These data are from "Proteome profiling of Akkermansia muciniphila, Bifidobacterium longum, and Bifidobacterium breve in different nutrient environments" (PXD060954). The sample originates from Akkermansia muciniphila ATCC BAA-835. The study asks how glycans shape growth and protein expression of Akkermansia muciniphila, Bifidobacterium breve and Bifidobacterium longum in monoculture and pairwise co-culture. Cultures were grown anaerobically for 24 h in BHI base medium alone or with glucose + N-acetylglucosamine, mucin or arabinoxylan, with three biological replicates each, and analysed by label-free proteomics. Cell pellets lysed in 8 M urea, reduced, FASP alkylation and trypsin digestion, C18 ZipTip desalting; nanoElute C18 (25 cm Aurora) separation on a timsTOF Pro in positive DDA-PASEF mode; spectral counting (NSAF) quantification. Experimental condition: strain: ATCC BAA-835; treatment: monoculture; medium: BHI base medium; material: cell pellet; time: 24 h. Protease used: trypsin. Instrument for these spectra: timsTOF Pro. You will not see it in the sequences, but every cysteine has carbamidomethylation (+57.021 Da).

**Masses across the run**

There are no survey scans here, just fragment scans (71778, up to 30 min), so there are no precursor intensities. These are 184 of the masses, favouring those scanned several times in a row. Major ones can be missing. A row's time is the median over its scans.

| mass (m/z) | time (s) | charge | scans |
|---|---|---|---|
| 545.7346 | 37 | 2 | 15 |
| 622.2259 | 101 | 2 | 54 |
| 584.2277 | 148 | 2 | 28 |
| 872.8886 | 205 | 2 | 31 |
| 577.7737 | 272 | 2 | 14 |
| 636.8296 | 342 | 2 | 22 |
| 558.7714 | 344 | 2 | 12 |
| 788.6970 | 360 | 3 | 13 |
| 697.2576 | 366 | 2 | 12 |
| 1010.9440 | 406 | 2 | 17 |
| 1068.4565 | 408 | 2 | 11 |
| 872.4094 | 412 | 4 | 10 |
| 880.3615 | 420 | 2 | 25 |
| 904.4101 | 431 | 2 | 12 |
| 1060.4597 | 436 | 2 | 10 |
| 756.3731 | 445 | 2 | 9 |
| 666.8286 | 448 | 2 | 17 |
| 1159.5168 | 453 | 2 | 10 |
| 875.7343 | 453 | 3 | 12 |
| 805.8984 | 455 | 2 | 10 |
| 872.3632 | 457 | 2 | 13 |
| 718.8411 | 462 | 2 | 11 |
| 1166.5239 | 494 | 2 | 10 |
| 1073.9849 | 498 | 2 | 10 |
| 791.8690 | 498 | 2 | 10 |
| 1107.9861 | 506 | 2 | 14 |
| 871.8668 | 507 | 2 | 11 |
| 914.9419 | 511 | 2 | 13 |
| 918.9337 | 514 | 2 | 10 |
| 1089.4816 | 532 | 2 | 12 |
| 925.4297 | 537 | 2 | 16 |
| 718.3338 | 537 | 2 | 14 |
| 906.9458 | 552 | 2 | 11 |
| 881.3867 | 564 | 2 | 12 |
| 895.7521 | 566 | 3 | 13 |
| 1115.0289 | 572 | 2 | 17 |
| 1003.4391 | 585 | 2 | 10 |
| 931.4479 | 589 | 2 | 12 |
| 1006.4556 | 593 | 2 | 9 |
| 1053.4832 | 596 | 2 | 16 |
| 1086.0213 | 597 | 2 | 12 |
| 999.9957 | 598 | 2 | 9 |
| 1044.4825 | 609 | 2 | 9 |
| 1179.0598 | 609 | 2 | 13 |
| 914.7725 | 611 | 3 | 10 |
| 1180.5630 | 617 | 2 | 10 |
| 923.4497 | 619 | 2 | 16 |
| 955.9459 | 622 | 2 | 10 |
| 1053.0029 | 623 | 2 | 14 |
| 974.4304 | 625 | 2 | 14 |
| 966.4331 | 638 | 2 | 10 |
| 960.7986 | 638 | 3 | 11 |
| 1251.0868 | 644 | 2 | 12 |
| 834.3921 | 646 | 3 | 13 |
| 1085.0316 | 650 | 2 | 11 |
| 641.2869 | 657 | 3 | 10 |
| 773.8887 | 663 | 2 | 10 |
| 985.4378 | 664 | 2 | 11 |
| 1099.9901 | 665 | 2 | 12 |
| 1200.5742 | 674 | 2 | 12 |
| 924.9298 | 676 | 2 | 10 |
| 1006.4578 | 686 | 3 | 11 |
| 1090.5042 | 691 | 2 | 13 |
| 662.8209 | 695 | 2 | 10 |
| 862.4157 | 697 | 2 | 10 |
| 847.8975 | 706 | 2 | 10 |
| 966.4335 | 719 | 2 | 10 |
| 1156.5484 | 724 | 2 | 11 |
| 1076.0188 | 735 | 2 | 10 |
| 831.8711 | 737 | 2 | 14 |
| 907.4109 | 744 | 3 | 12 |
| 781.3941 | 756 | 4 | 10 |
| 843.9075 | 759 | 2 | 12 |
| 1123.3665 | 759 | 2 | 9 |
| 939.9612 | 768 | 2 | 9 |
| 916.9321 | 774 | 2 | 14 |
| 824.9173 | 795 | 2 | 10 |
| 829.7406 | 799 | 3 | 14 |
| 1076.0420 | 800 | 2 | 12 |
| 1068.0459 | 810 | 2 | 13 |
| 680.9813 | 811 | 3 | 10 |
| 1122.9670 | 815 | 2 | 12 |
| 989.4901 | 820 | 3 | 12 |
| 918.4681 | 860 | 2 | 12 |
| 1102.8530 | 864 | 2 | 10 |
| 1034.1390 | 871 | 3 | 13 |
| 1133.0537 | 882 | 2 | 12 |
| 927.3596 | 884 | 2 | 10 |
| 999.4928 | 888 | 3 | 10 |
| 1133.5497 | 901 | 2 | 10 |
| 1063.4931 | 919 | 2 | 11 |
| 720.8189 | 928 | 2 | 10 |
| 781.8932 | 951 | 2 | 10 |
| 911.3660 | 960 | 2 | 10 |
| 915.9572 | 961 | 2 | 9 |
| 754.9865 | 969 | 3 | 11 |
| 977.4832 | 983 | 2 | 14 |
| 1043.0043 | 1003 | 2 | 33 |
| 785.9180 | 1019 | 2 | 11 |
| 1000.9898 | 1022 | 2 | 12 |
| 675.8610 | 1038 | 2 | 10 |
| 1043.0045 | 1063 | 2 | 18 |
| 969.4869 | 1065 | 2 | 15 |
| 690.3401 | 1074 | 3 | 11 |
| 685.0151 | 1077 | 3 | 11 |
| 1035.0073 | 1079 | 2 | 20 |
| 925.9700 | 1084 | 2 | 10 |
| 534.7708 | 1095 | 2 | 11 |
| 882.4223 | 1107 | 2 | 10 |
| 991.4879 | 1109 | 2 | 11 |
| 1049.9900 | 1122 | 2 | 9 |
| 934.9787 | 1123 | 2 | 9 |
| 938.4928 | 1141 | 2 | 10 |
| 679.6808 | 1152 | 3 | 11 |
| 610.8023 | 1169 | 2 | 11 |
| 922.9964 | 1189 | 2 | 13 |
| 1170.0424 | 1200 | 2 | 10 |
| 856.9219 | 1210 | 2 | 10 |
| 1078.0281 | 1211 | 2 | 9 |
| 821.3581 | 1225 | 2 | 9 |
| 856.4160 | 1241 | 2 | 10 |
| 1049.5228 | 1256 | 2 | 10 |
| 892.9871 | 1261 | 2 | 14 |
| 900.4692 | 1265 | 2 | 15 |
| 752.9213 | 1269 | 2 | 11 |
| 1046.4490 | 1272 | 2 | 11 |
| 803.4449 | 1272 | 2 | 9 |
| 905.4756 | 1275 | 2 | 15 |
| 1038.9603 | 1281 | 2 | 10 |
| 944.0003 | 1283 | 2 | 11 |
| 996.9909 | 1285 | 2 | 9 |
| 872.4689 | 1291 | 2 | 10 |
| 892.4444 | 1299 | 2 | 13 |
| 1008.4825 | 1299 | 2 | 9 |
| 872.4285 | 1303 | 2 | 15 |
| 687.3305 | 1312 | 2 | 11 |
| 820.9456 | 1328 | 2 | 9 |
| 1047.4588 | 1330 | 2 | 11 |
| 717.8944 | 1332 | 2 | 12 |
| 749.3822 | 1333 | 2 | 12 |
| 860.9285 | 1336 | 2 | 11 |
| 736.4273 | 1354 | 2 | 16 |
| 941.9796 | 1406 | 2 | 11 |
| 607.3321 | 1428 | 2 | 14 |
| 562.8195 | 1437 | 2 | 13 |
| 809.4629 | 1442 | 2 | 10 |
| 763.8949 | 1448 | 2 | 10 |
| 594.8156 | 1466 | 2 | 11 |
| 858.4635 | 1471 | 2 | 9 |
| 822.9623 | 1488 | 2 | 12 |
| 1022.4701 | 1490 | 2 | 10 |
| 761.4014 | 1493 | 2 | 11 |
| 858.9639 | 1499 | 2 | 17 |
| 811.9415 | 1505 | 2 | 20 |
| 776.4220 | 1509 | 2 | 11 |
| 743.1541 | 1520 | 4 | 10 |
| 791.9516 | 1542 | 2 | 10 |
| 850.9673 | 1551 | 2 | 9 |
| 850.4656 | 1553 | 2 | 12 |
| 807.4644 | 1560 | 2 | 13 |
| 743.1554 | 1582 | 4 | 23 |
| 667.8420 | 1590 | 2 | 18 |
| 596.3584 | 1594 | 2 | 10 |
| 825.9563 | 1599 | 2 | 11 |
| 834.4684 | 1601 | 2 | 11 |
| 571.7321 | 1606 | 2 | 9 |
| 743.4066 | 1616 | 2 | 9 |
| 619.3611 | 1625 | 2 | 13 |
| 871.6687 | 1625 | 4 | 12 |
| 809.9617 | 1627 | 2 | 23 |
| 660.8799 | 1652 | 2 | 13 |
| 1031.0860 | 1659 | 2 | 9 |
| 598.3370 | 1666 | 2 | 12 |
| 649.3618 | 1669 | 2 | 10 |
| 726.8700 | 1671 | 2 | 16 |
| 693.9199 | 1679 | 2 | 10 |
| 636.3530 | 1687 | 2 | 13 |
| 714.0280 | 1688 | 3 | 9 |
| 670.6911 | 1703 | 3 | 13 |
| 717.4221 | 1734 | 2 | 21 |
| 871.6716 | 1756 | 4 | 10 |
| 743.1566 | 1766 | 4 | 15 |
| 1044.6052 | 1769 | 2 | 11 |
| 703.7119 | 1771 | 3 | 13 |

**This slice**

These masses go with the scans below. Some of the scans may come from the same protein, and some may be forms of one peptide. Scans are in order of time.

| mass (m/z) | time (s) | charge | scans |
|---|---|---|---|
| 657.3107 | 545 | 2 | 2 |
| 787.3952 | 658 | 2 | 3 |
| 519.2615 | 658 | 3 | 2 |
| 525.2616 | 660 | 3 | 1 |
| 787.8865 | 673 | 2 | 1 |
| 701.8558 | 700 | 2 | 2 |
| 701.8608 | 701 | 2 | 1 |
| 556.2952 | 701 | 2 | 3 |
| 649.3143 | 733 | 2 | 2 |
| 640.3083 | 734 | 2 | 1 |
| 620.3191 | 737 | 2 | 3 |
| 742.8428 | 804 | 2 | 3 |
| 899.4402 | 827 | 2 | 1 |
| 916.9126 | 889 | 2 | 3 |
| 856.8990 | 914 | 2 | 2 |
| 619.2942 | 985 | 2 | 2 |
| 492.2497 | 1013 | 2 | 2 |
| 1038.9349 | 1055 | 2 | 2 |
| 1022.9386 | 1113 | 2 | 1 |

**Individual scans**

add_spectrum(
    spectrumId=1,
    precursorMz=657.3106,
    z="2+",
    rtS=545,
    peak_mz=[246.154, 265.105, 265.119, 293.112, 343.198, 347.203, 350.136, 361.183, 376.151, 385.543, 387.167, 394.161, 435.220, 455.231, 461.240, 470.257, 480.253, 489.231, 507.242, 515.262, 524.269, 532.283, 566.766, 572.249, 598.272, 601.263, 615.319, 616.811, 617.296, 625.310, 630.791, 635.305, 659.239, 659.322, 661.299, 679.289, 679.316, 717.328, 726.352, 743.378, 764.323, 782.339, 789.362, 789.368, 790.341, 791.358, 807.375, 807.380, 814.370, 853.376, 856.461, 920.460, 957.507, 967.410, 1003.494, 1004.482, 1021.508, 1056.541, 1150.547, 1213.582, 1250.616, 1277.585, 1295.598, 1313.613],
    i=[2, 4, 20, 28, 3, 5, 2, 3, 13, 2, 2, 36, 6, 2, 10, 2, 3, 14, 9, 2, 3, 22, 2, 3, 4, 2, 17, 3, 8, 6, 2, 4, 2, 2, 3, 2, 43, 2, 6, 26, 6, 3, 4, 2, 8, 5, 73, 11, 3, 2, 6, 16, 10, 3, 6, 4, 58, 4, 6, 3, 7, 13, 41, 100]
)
Best hit: YETIQM[Oxidation]ANTAR 99%
Protein: TonB-dependent receptor (Amuc_1684, B2UM58)
Peak annotations: y2 246.154; a2 265.119; b2 293.112; int TIQ 343.198; y3 347.203; b3-H2O 376.151; b3 394.161; y4 461.240; b4-H2O 489.231; b4 507.242; y5-NH3 515.262; y5 532.283; y10-H2O++ 566.766; y6-CH4SO 615.319; b5-H2O 617.296; prec-CH4SO++ 625.310; b5 635.305; y6-H2O 661.299; y6 679.316; y7-CH4SO 743.378; b6-H2O 764.323; b6 782.339; y7-H2O 789.368; y7-NH3 790.341; y7 807.380; b7 853.376; y8-CH4SO 856.461; y8 920.460; y9-CH4SO 957.507; b8 967.410; y9-H2O 1003.494; y9-NH3 1004.482; y9 1021.508; y10 1150.547; prec 1313.613

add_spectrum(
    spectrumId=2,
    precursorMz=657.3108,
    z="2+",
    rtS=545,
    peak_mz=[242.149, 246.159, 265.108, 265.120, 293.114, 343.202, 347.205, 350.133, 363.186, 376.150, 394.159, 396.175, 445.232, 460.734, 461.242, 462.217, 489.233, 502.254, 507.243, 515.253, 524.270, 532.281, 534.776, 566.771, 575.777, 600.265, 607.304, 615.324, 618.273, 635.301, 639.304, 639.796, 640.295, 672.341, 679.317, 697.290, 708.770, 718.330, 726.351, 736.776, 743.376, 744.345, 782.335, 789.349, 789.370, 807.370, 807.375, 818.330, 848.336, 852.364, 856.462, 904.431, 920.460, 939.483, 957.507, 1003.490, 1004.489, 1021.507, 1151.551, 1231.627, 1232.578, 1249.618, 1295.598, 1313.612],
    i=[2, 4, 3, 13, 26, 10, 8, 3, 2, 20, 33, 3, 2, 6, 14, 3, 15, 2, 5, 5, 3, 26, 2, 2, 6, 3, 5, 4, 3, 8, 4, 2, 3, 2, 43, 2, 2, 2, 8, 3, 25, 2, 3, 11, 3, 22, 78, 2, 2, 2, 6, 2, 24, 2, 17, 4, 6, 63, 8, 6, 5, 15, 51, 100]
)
The same precursor as scan 1 and at about the same time. Recurring here: that scan's b6, y3, y4, y5, y6, y7, y8 and y9.
Best hit: YETIQM[Oxidation]ANTAR 99%
Protein: TonB-dependent receptor (Amuc_1684, B2UM58)
Peak annotations: int IQ 242.149; a2 265.120; b2 293.114; y3 347.205; b3-H2O 376.150; b3 394.159; y8++ 460.734; y4 461.242; b4-H2O 489.233; y9-H2O++ 502.254; b4 507.243; y5-NH3 515.253; y5 532.281; y10-H2O++ 566.771; y10++ 575.777; a5 607.304; b5-NH3 618.273; b5 635.301; y6 679.317; y7-CH4SO 743.376; b6 782.335; y7-H2O 789.370; y7 807.375; y8-CH4SO 856.462; y8 920.460; y9-CH4SO 957.507; y9-H2O 1003.490; y9-NH3 1004.489; y9 1021.507; prec 1313.612

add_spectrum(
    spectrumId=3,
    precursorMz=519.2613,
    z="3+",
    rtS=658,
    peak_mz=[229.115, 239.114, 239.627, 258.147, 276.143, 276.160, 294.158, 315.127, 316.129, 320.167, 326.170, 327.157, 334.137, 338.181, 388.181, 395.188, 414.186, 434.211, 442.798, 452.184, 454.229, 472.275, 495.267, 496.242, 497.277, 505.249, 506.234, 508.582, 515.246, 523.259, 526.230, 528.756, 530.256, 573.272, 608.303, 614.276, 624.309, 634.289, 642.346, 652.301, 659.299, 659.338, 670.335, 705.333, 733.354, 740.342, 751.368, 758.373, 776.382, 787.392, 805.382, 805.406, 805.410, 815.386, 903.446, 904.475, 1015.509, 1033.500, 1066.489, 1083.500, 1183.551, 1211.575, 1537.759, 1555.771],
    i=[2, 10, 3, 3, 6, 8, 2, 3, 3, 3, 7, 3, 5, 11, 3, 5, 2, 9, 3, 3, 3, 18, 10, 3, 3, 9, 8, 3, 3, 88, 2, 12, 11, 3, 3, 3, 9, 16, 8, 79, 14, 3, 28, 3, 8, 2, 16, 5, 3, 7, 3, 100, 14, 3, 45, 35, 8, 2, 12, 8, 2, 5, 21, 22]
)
Best hit: HTVNAEVYT[Dehydrated]SPVEK 50%; or HTVNAEVYTS[Dehydrated]PVEK 40%
The fragments leave the site open.
Protein: TonB-dependent receptor (Amuc_1684, B2UM58)
Peak annotations under the best match: b2 239.114; y2-H2O 258.147; y2 276.160; int NAE 315.127; int YT[Dehydrated]S-H2O 316.129; b3-H2O 320.167; int PVE 326.170; int YT[Dehydrated]S 334.137; b3 338.181; b4-H2O 434.211; y4 472.275; a5 495.267; b5-H2O 505.249; b5-NH3 506.234; b5 523.259; a6 624.309; b6-H2O 634.289; y6 642.346; b6 652.301; y12++ 659.338; b13++ 705.333; b7-H2O 733.354; b7 751.368; y7-H2O 787.392; y7 805.410; y8 904.475; y9-H2O 1015.509; y9 1033.500; b10-H2O 1066.489; prec 1555.771

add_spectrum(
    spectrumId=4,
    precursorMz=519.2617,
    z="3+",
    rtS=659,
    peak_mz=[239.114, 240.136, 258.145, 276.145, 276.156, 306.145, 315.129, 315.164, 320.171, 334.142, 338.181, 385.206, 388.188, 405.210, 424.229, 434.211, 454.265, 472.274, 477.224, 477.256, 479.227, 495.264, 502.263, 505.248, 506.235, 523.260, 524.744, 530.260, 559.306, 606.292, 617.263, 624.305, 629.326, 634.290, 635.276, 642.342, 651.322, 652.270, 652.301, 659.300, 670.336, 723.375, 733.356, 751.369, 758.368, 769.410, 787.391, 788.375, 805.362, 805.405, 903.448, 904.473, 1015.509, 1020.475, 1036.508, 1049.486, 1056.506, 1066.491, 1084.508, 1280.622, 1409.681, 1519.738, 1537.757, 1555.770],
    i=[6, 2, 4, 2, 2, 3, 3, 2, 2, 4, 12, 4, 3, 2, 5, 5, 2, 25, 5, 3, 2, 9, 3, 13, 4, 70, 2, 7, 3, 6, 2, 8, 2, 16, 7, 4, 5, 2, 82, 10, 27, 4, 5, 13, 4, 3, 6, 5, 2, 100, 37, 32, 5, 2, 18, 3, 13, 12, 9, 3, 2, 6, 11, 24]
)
Best hit: HTVNAEVYT[Dehydrated]SPVEK 85%
Protein: TonB-dependent receptor (Amuc_1684, B2UM58)
Peak annotations: b2 239.114; y2-H2O 258.145; y2 276.156; int NAE 315.129; int TVN 315.164; b3-H2O 320.171; b3 338.181; b4-H2O 434.211; y4-H2O 454.265; y4 472.274; a5 495.264; b5-H2O 505.248; b5-NH3 506.235; b5 523.260; y5 559.306; a6 624.305; b6-H2O 634.290; b6-NH3 635.276; y6 642.342; b6 652.301; a7 723.375; b7-H2O 733.356; b7 751.369; y7-H2O 787.391; y7-NH3 788.375; y7 805.405; y8 904.473; y9-H2O 1015.509; a10 1056.506; b10-H2O 1066.491; b10 1084.508; b12 1280.622; prec 1555.770

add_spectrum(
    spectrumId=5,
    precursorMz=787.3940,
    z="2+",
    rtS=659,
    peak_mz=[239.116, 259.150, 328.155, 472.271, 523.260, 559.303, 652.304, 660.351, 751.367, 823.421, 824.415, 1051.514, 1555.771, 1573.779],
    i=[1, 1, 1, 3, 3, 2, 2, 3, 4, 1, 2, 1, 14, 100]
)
Against scan 4, the neutral mass is about 18.01 Da heavier. The peaks in common include scan 4's b2, b5, b6, b7, y4 and y5. Shifted by that mass: scan 4's y6 to 660.351, y7 to 823.421.
Best hit: HTVNAEVYTSPVEK 99%
Protein: TonB-dependent receptor (Amuc_1684, B2UM58)
Peak annotations: b2 239.116; y4 472.271; b5 523.260; y5 559.303; b6 652.304; y6 660.351; b7 751.367; y7 823.421; y9 1051.514; prec 1573.779

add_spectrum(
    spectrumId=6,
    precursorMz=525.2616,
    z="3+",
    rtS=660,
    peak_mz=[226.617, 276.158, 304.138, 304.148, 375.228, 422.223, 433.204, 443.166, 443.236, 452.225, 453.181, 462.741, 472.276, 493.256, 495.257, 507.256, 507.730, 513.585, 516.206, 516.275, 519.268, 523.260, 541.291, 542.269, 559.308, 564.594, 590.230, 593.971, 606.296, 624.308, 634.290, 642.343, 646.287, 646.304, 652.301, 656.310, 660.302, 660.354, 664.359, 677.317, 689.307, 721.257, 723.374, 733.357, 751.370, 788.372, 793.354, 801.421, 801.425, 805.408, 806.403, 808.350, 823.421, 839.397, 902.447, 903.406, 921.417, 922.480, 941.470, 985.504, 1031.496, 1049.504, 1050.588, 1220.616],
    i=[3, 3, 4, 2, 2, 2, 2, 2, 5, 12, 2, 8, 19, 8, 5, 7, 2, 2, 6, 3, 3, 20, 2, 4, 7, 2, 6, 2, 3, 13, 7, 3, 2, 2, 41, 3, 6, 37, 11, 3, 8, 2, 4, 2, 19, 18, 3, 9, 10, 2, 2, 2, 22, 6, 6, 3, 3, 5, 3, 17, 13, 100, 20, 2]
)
Same neutral mass as scan 5, at another charge and at about the same time. Recurring here: that scan's b5, b6, b7, y4, y5, y6 and y7.
Best hit: HTVNAEVYTSPVEK 90%
Protein: TonB-dependent receptor (Amuc_1684, B2UM58)
Peak annotations: b4++ 226.617; y2 276.158; y3 375.228; b4 452.225; y4 472.276; prec-H2O+++ 519.268; b5 523.260; y5-H2O 541.291; y5 559.308; a6 624.308; b6-H2O 634.290; y6-H2O 642.343; b6 652.301; y6 660.354; a7 723.374; b7-H2O 733.357; b7 751.370; y7-H2O 805.408; y7-NH3 806.403; y7 823.421; y8 922.480

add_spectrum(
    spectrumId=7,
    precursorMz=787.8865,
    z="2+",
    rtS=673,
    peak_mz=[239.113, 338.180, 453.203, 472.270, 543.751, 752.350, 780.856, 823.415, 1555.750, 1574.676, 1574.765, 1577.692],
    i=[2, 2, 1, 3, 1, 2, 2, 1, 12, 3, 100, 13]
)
Against scan 5, this peptide measures about 0.98 Da heavier. Shared peaks include scan 5's b2, y4 and y7. Shifted by that mass: scan 5's b7 to 752.350.
Best hit: HTVN[Deamidated]AEVYTSPVEK 90%
Protein: TonB-dependent receptor (Amuc_1684, B2UM58)
Peak annotations: b2 239.113; b3 338.180; b4 453.203; y4 472.270; b7 752.350; y7 823.415; prec 1574.765

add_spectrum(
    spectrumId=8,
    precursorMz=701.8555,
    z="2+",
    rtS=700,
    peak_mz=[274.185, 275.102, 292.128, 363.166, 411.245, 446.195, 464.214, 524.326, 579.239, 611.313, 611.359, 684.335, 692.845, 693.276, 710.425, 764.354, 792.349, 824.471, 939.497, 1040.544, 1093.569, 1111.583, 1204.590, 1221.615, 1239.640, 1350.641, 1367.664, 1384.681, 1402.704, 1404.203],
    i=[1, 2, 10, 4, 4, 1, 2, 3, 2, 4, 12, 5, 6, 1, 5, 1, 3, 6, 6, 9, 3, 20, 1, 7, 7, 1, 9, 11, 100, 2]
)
Best hit: YQATDNVSLHVR 99%
Protein: TonB-dependent receptor (Amuc_1684, B2UM58)
Peak annotations: y2 274.185; b2-NH3 275.102; b2 292.128; b3 363.166; y3 411.245; b4 464.214; y4 524.326; b5 579.239; y11-H2O++ 611.313; y5 611.359; prec-H2O++ 692.845; b6 693.276; y6 710.425; a7 764.354; b7 792.349; y7 824.471; y8 939.497; y9 1040.544; y10-H2O 1093.569; y10 1111.583; y11-H2O 1221.615; y11 1239.640; prec 1402.704

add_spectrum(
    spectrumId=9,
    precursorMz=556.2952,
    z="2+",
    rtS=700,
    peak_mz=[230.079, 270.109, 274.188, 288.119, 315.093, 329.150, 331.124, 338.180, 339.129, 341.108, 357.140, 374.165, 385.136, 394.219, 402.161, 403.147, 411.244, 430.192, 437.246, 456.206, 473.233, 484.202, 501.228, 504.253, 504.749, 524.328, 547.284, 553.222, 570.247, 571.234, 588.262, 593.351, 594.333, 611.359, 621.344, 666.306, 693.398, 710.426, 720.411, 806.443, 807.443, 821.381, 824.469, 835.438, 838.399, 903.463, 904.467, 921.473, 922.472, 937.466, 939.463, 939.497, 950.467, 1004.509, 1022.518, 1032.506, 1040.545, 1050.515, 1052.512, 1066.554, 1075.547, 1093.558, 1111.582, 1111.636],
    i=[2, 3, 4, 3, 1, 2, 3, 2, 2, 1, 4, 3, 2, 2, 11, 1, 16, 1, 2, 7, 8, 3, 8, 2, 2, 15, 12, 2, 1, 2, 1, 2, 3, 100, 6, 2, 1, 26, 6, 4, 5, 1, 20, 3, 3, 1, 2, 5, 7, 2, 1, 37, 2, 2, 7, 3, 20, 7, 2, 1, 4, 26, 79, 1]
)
Compared with scan 8, the neutral mass is about 291.12 Da lighter. The peaks in common include scan 8's y2, y3, y4, y5, y6, y7, y8 and y9. Shifted by that mass: scan 8's b5 to 288.119 (b3 here), b6 to 402.161 (b4 here), b7 to 501.228 (b5 here).
Best hit: ATDNVSLHVR 99%
Protein: TonB-dependent receptor (Amuc_1684, B2UM58)
Peak annotations: b3-H2O 270.109; y2 274.188; b3 288.119; int TDN 331.124; int SLH 338.180; a4 374.165; b4-NH3 385.136; y3-NH3 394.219; b4 402.161; y3 411.244; int TDNV 430.192; int VSLH 437.246; a5 473.233; b5-NH3 484.202; b5 501.228; y4 524.328; prec-H2O++ 547.284; b6-H2O 570.247; b6-NH3 571.234; b6 588.262; y5-H2O 593.351; y5-NH3 594.333; y5 611.359; y6-NH3 693.398; y6 710.426; y7-NH3 807.443; b8-NH3 821.381; y7 824.469; b8 838.399; y8-NH3 922.472; b9 937.466; y8 939.497; y9 1040.545; prec 1111.582

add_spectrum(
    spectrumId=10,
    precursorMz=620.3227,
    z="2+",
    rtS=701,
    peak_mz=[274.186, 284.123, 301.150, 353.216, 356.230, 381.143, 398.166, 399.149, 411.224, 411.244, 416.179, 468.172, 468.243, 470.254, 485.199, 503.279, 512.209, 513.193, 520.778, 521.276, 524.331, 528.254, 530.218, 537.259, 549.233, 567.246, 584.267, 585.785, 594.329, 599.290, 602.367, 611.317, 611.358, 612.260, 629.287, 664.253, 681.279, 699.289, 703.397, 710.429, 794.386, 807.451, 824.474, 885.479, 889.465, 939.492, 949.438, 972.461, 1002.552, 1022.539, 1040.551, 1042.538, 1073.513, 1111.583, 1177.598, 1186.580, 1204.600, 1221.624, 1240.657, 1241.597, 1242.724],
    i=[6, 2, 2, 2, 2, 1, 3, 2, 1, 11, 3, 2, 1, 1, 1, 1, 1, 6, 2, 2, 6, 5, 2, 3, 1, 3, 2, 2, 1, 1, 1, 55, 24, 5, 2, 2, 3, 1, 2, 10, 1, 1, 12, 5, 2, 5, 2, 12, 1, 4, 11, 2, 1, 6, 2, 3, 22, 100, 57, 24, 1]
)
Relative to scan 9, this peptide measures about 128.06 Da heavier. The peaks in common include scan 9's y2, y3, y4, y5, y6, y7, y8 and y9. Shifted by that mass: scan 9's b3 to 416.179 (b4 here), b4 to 530.218 (b5 here), b5 to 629.287 (b6 here).
Best hit: QATDNVSLHVR 99%
Protein: TonB-dependent receptor (Amuc_1684, B2UM58)
Peak annotations: y2 274.186; b3-NH3 284.123; b3 301.150; b4-H2O 398.166; b4-NH3 399.149; y3 411.244; b4 416.179; y8++ 470.254; b5-H2O 512.209; b5-NH3 513.193; y9++ 520.778; y9++ iso1 521.276; y4 524.331; b5 530.218; y5-NH3 594.329; prec-H2O++ 611.317; y5 611.358; b6-NH3 612.260; b6 629.287; b7-NH3 699.289; y6 710.429; y7-NH3 807.451; y7 824.474; y8 939.492; b9-NH3 949.438; y9-H2O 1022.539; y9 1040.551; y10 1111.583

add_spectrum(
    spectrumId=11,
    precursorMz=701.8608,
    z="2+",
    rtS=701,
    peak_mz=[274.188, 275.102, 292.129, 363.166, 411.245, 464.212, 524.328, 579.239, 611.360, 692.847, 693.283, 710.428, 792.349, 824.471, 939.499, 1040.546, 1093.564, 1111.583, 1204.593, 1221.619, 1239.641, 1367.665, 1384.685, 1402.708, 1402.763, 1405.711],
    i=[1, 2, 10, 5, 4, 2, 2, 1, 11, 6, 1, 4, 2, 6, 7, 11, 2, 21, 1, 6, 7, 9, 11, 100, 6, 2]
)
Same precursor as scan 8 and at about the same time. The peaks in common include scan 8's y4, y5, y6, y7, y8, y9, y10 and y11.
Best hit: YQATDNVSLHVR 90%
Protein: TonB-dependent receptor (Amuc_1684, B2UM58)
Peak annotations: y2 274.188; b2-NH3 275.102; b2 292.129; b3 363.166; y3 411.245; b4 464.212; y4 524.328; b5 579.239; y5 611.360; prec-H2O++ 692.847; b6 693.283; y6 710.428; b7 792.349; y7 824.471; y8 939.499; y9 1040.546; y10-H2O 1093.564; y10 1111.583; y11-H2O 1221.619; y11 1239.641; prec 1402.708

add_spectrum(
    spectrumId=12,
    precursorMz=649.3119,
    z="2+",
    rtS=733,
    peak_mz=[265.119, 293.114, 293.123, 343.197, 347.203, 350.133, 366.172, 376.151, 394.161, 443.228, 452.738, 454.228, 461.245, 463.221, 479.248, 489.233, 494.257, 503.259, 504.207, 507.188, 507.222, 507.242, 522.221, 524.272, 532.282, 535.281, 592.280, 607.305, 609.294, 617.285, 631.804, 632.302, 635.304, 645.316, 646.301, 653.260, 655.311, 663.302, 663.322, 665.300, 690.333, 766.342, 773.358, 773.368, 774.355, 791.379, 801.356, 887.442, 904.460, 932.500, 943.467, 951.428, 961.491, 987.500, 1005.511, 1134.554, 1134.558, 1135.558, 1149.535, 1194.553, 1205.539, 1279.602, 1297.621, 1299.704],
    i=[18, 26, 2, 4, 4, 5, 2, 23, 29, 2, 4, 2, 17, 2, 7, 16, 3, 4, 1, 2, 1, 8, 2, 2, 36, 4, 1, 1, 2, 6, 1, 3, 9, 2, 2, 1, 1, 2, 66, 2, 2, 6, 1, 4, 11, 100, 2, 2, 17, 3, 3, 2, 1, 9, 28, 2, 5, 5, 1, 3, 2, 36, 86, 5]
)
Against scan 1, the neutral mass is about 16.00 Da lighter. Recurring here: that scan's b2, b3, b4, b5, y3, y4 and y5. Moved by the same mass: scan 1's b6 to 766.342, b8 to 951.428, y6 to 663.322, y7 to 791.379, y8 to 904.460.
Best hit: YETIQMANTAR 99%
Protein: TonB-dependent receptor (Amuc_1684, B2UM58)
Peak annotations: a2 265.119; b2 293.114; int TIQ 343.197; y3 347.203; b3-H2O 376.151; b3 394.161; y4-H2O 443.228; y8++ 452.738; y4 461.245; a4 479.248; b4-H2O 489.233; y9-H2O++ 494.257; y9++ 503.259; b4 507.242; y5 532.282; a5 607.305; b5-H2O 617.285; b5 635.304; y6-H2O 645.316; y6-NH3 646.301; y6 663.322; b6 766.342; y7-H2O 773.368; y7-NH3 774.355; y7 791.379; y8-NH3 887.442; y8 904.460; b8 951.428; y9-H2O 987.500; y9 1005.511; y10 1134.558; y10 iso1 1135.558; prec 1297.621

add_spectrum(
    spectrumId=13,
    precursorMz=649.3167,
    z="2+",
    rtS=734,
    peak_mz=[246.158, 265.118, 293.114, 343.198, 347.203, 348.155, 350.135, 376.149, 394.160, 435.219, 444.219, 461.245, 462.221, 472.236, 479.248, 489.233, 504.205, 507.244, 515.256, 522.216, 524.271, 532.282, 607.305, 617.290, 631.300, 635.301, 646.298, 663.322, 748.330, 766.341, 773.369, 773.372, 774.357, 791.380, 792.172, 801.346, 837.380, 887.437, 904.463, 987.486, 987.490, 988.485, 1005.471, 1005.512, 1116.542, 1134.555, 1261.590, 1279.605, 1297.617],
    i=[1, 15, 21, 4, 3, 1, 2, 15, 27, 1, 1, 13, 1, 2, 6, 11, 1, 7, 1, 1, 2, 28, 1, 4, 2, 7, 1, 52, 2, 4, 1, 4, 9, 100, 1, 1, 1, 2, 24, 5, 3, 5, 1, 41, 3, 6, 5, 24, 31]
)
The same precursor as scan 12 and at about the same time. The peaks in common include scan 12's y3, y4, y5, y6, y7, y8, y9 and y10.
Best hit: YETIQMANTAR 90%
Protein: TonB-dependent receptor (Amuc_1684, B2UM58)
Peak annotations: y2 246.158; a2 265.118; b2 293.114; int TIQ 343.198; y3 347.203; b3-H2O 376.149; b3 394.160; y4-NH3 444.219; y4 461.245; int ETIQ 472.236; a4 479.248; b4-H2O 489.233; b4 507.244; y5-NH3 515.256; y5 532.282; a5 607.305; b5-H2O 617.290; b5 635.301; y6-NH3 646.298; y6 663.322; b6-H2O 748.330; b6 766.341; y7-H2O 773.372; y7-NH3 774.357; y7 791.380; b7 837.380; y8-NH3 887.437; y8 904.463; y9-NH3 988.485; y9 1005.512; y10-H2O 1116.542; y10 1134.555; prec 1297.617

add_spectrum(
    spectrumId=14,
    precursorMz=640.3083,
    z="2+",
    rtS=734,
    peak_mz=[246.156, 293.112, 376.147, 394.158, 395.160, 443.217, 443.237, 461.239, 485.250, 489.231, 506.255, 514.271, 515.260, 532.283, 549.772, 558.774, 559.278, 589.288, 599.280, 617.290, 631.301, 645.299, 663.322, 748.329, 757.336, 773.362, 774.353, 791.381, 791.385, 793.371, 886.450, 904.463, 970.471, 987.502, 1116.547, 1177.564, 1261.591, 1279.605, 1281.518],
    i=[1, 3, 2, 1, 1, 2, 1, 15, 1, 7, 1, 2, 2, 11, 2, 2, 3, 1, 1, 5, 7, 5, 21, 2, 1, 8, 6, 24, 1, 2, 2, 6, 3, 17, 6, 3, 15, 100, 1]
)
Relative to scan 12, this peptide measures about 18.01 Da lighter. Recurring here: that scan's b2, y4, y5, y6, y7 and y8. Shifted by that mass: that scan's b3 to 376.147, b4 to 489.231, b5 to 617.290, b6 to 748.329, y9 to 987.502.
Best hit: YET[Dehydrated]IQMANTAR 85%
Protein: TonB-dependent receptor (Amuc_1684, B2UM58)
Peak annotations: y2 246.156; b2 293.112; b3 376.147; y4-H2O 443.237; y4 461.239; y9-H2O++ 485.250; b4 489.231; y5-H2O 514.271; y5-NH3 515.260; y5 532.283; y10-H2O++ 549.772; y10++ 558.774; y10++ iso1 559.278; b5-H2O 599.280; b5 617.290; prec-H2O++ 631.301; y6 663.322; b6 748.329; y7-H2O 773.362; y7-NH3 774.353; y7 791.381; y8-H2O 886.450; y8 904.463; y9-NH3 970.471; y9 987.502; y10 1116.547; prec 1279.605

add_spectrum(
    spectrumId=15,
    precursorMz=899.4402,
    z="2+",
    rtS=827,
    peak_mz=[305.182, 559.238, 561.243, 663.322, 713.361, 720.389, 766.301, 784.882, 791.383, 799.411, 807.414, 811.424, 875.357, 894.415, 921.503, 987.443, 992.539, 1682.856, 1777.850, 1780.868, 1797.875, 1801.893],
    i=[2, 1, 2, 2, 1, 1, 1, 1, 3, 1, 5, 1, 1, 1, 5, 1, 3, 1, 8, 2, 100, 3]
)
Relative to scan 13, the neutral mass is about 500.25 Da heavier. The peaks in common include that scan's y6 and y7. Moved by the same mass: scan 13's b3 to 894.415 (b8 here).
Best hit: DSIGKYETIQMANTAR 90%
Protein: TonB-dependent receptor (Amuc_1684, B2UM58)
Peak annotations: y6 663.322; y12++ 713.361; y7 791.383; b8 894.415; y15 1682.856; prec 1797.875

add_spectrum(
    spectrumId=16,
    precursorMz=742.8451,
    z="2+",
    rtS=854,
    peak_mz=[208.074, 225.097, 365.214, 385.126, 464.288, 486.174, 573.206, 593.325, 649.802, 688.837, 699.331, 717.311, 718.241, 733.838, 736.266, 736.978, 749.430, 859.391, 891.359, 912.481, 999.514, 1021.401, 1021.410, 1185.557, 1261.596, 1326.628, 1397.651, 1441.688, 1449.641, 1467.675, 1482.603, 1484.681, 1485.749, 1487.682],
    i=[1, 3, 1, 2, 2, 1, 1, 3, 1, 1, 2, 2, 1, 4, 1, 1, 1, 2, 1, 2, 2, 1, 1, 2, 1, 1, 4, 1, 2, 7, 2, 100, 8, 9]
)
Best hit: SHCTSYGVEVAFK 99%
Protein: TonB-dependent receptor (Amuc_1684, B2UM58)
Peak annotations: b2 225.097; y3 365.214; b3 385.126; y4 464.288; b4 486.174; b5 573.206; y5 593.325; y12++ 699.331; prec-H2O++ 733.838; b6 736.266; y7 749.430; y8 912.481; y9 999.514; b9 1021.401; y12 1397.651; prec 1484.681

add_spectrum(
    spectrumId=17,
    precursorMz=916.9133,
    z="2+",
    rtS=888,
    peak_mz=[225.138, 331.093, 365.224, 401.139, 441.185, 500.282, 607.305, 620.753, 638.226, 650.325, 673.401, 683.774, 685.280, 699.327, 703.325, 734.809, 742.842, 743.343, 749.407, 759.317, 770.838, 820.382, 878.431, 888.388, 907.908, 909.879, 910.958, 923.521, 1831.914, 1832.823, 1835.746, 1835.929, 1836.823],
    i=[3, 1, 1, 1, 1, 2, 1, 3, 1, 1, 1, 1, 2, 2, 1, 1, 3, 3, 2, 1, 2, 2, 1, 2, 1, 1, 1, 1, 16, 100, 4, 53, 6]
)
Best hit: ANYSHCTSYGVEVAFK 90%
Protein: TonB-dependent receptor (Amuc_1684, B2UM58)
Peak annotations: b11++ 620.753; b12++ 685.280; y12++ 699.327; b13++ 734.809; y13++ 742.842; y13++ iso1 743.343; prec-H2O++ 907.908; prec 1832.823

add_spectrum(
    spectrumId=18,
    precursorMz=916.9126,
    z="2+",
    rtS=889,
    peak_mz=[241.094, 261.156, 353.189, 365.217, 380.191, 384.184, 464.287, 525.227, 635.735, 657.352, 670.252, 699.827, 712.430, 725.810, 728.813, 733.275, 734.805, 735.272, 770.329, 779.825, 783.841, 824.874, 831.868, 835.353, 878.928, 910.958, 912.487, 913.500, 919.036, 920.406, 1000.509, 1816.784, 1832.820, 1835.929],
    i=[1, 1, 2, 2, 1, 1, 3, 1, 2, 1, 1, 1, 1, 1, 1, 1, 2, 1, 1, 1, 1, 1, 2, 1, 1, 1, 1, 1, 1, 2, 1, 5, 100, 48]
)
Relative to scan 16, the neutral mass is about 348.13 Da heavier. The peaks in common include that scan's y3, y4 and y8. Moved by the same mass: scan 16's b3 to 733.275 (b6 here).
Best hit: ANYSHCTSYGVEVAFK 80%
Protein: TonB-dependent receptor (Amuc_1684, B2UM58), if the peptide is right
Peak annotations: y3 365.217; y4 464.287; b13-H2O++ 725.810; b6 733.275; b13++ 734.805; b14++ 770.329; b15-NH3++ 835.353; y8 912.487; prec 1832.820

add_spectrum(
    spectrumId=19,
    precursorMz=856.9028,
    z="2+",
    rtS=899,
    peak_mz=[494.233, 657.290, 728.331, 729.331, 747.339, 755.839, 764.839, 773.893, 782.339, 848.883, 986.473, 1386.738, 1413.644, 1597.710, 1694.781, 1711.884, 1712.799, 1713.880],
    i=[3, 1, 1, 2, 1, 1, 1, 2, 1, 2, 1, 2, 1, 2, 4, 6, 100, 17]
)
Best hit: LADGHYASVTGFW[Dioxidation]TR 35%
Protein: TonB-dependent receptor (Amuc_1684, B2UM58), if the peptide is right
Peak annotations: b5 494.233; b6 657.290; b7 728.331; y13-H2O++ 755.839; y13++ 764.839; y6-NH3 782.339; y12 1413.644; prec 1712.799

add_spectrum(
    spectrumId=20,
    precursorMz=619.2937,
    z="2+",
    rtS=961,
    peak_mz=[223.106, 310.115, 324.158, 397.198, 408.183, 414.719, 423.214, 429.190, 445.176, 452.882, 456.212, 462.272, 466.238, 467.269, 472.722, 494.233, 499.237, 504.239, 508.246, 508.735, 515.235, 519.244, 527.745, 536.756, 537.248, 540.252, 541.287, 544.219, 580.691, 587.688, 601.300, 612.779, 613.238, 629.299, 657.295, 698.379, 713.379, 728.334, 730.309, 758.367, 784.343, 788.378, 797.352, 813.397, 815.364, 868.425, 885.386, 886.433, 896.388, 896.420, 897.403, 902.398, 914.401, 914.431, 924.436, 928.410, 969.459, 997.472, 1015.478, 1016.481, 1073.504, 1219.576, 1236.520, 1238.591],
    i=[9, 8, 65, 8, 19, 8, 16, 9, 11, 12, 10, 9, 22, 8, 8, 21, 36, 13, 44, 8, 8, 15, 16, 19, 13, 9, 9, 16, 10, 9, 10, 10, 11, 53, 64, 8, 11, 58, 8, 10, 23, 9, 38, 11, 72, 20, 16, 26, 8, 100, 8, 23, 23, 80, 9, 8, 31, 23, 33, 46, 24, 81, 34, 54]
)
Best hit: LADGHYASVTGF 99%
Protein: TonB-dependent receptor (Amuc_1684, B2UM58)
Peak annotations: y2 223.106; int DGH 310.115; y3 324.158; b8++ 408.183; y4 423.214; a5 466.238; b5 494.233; b10-H2O++ 499.237; b10++ 508.246; b11-H2O++ 527.745; b11++ 536.756; a6 629.299; b6 657.295; b7 728.334; b8-H2O 797.352; b8 815.364; a9 886.433; b9-H2O 896.420; b9 914.431; b10-H2O 997.472; b10 1015.478

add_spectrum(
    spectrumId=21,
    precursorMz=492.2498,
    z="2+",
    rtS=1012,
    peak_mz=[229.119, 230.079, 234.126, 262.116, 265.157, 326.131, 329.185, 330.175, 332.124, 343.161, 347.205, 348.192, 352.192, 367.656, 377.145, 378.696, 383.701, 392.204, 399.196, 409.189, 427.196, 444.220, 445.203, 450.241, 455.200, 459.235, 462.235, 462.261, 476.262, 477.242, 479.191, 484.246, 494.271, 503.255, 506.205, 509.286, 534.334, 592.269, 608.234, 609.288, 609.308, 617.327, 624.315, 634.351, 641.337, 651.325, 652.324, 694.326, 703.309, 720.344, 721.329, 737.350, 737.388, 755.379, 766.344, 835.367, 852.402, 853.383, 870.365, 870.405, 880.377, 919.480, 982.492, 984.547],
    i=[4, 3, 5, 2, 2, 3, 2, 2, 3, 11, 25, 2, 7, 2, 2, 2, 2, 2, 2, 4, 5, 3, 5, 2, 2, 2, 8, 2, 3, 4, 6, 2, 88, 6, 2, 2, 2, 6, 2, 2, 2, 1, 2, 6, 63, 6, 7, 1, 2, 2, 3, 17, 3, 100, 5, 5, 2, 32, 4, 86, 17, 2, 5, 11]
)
Best hit: LDNFFTAR 99%
Protein: TonB-dependent receptor (Amuc_1684, B2UM58)
Peak annotations: b2 229.119; int NF 262.116; b3-NH3 326.131; y3-NH3 330.175; b3 343.161; y3 347.205; int DNF 377.145; y7-NH3++ 427.196; y4-H2O 476.262; y4-NH3 477.242; y4 494.271; y5-NH3 624.315; y5 641.337; b6-H2O 720.344; b6-NH3 721.329; y6 755.379; y7-H2O 852.402; y7-NH3 853.383; y7 870.405

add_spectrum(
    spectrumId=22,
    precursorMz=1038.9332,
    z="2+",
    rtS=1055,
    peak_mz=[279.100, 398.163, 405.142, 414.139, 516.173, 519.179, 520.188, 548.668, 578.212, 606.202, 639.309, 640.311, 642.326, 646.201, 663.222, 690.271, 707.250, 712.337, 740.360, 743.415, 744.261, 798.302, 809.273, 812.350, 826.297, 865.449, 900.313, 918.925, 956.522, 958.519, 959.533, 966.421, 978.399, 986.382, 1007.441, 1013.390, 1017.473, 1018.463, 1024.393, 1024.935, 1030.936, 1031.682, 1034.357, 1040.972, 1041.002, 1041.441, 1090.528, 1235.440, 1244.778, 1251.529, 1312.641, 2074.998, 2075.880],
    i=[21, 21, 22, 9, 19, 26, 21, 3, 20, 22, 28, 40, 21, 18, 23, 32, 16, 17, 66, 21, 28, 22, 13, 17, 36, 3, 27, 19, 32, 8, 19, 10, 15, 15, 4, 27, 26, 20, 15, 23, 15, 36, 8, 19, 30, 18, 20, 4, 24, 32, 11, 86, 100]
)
Best hit: DAW[Dioxidation]NSGYYANYTFTM[Oxidation]PK 35%
Protein: TonB-dependent receptor (Amuc_1684, B2UM58), if the peptide is right
Peak annotations: b3 405.142; b4 519.179; b5 606.202; y5 639.309; b6-NH3 646.201; b6 663.222; y6 740.360; a7 798.302; b7-NH3 809.273; b7 826.297; y8 1017.473

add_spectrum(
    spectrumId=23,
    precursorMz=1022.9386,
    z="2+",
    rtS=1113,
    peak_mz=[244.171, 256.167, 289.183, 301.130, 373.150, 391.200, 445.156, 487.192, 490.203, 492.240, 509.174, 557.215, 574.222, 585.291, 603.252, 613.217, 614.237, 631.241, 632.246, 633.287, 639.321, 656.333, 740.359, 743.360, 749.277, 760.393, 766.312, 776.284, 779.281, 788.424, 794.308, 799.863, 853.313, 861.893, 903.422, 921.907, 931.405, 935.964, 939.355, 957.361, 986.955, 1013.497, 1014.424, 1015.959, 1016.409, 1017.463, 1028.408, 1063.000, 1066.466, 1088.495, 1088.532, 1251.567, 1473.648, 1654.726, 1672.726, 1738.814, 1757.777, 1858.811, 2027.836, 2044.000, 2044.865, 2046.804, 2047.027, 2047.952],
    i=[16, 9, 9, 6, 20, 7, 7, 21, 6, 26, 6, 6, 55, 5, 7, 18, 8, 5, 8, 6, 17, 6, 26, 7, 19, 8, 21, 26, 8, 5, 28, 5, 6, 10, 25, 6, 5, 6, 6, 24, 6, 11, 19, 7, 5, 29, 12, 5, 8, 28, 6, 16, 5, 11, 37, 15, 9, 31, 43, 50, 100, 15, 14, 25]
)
Best hit: DAWNSGYYANYTFTM[Oxidation]PK 99%
Protein: TonB-dependent receptor (Amuc_1684, B2UM58)
Peak annotations: int WN 301.130; b3 373.150; y3 391.200; b4 487.192; y4 492.240; b5 574.222; a6 603.252; b6 631.241; y5 639.321; y6 740.359; a7 766.312; b7 794.308; y7 903.422; b8-H2O 939.355; b8 957.361; prec-NH3++ 1014.424; y8 1017.463; b9 1028.408; y9 1088.495; y10 1251.567; y14-H2O 1654.726; y14 1672.726; y15 1858.811; prec 2044.865

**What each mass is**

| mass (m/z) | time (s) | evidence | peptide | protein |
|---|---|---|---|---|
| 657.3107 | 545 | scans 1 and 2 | YETIQM[Oxidation]ANTAR | TonB-dependent receptor (B2UM58) |
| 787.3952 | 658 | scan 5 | HTVNAEVYTSPVEK | TonB-dependent receptor (B2UM58) |
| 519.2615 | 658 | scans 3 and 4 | HTVNAEVYT[Dehydrated]SPVEK | TonB-dependent receptor (B2UM58) |
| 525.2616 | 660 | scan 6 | HTVNAEVYTSPVEK | TonB-dependent receptor (B2UM58) |
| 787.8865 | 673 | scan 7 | HTVN[Deamidated]AEVYTSPVEK | TonB-dependent receptor (B2UM58) |
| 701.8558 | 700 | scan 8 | YQATDNVSLHVR | TonB-dependent receptor (B2UM58) |
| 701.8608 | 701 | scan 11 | YQATDNVSLHVR | TonB-dependent receptor (B2UM58) |
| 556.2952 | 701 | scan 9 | ATDNVSLHVR | TonB-dependent receptor (B2UM58) |
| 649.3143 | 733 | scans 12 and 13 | YETIQMANTAR | TonB-dependent receptor (B2UM58) |
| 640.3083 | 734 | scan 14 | YET[Dehydrated]IQMANTAR | TonB-dependent receptor (B2UM58) |
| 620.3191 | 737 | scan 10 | QATDNVSLHVR | TonB-dependent receptor (B2UM58) |
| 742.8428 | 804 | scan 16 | SHCTSYGVEVAFK | TonB-dependent receptor (B2UM58) |
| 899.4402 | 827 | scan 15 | DSIGKYETIQMANTAR | TonB-dependent receptor (B2UM58) |
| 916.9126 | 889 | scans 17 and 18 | ANYSHCTSYGVEVAFK | TonB-dependent receptor (B2UM58) |
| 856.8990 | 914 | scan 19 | LADGHYASVTGFW[Dioxidation]TR (only a guess) | TonB-dependent receptor (B2UM58), if the peptide is right |
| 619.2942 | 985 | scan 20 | LADGHYASVTGF | TonB-dependent receptor (B2UM58) |
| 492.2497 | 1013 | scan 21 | LDNFFTAR | TonB-dependent receptor (B2UM58) |
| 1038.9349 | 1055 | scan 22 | DAW[Dioxidation]NSGYYANYTFTM[Oxidation]PK (only a guess) | TonB-dependent receptor (B2UM58), if the peptide is right |
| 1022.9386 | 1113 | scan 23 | DAWNSGYYANYTFTM[Oxidation]PK | TonB-dependent receptor (B2UM58) |

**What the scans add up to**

- Scans 1, 2, 3, 4, 5, 6, 7, 8, 9, 10, 11, 12, 13, 14, 15, 16, 17, 20, 21 and 23: 11 peptides of TonB-dependent receptor (Amuc_1684, B2UM58). These scans cover residues 487-498, 522-537, 542-558, 560-589, 610-617 and 622-633 of its 668 residues. Scans 18, 19 and 22 may belong here too.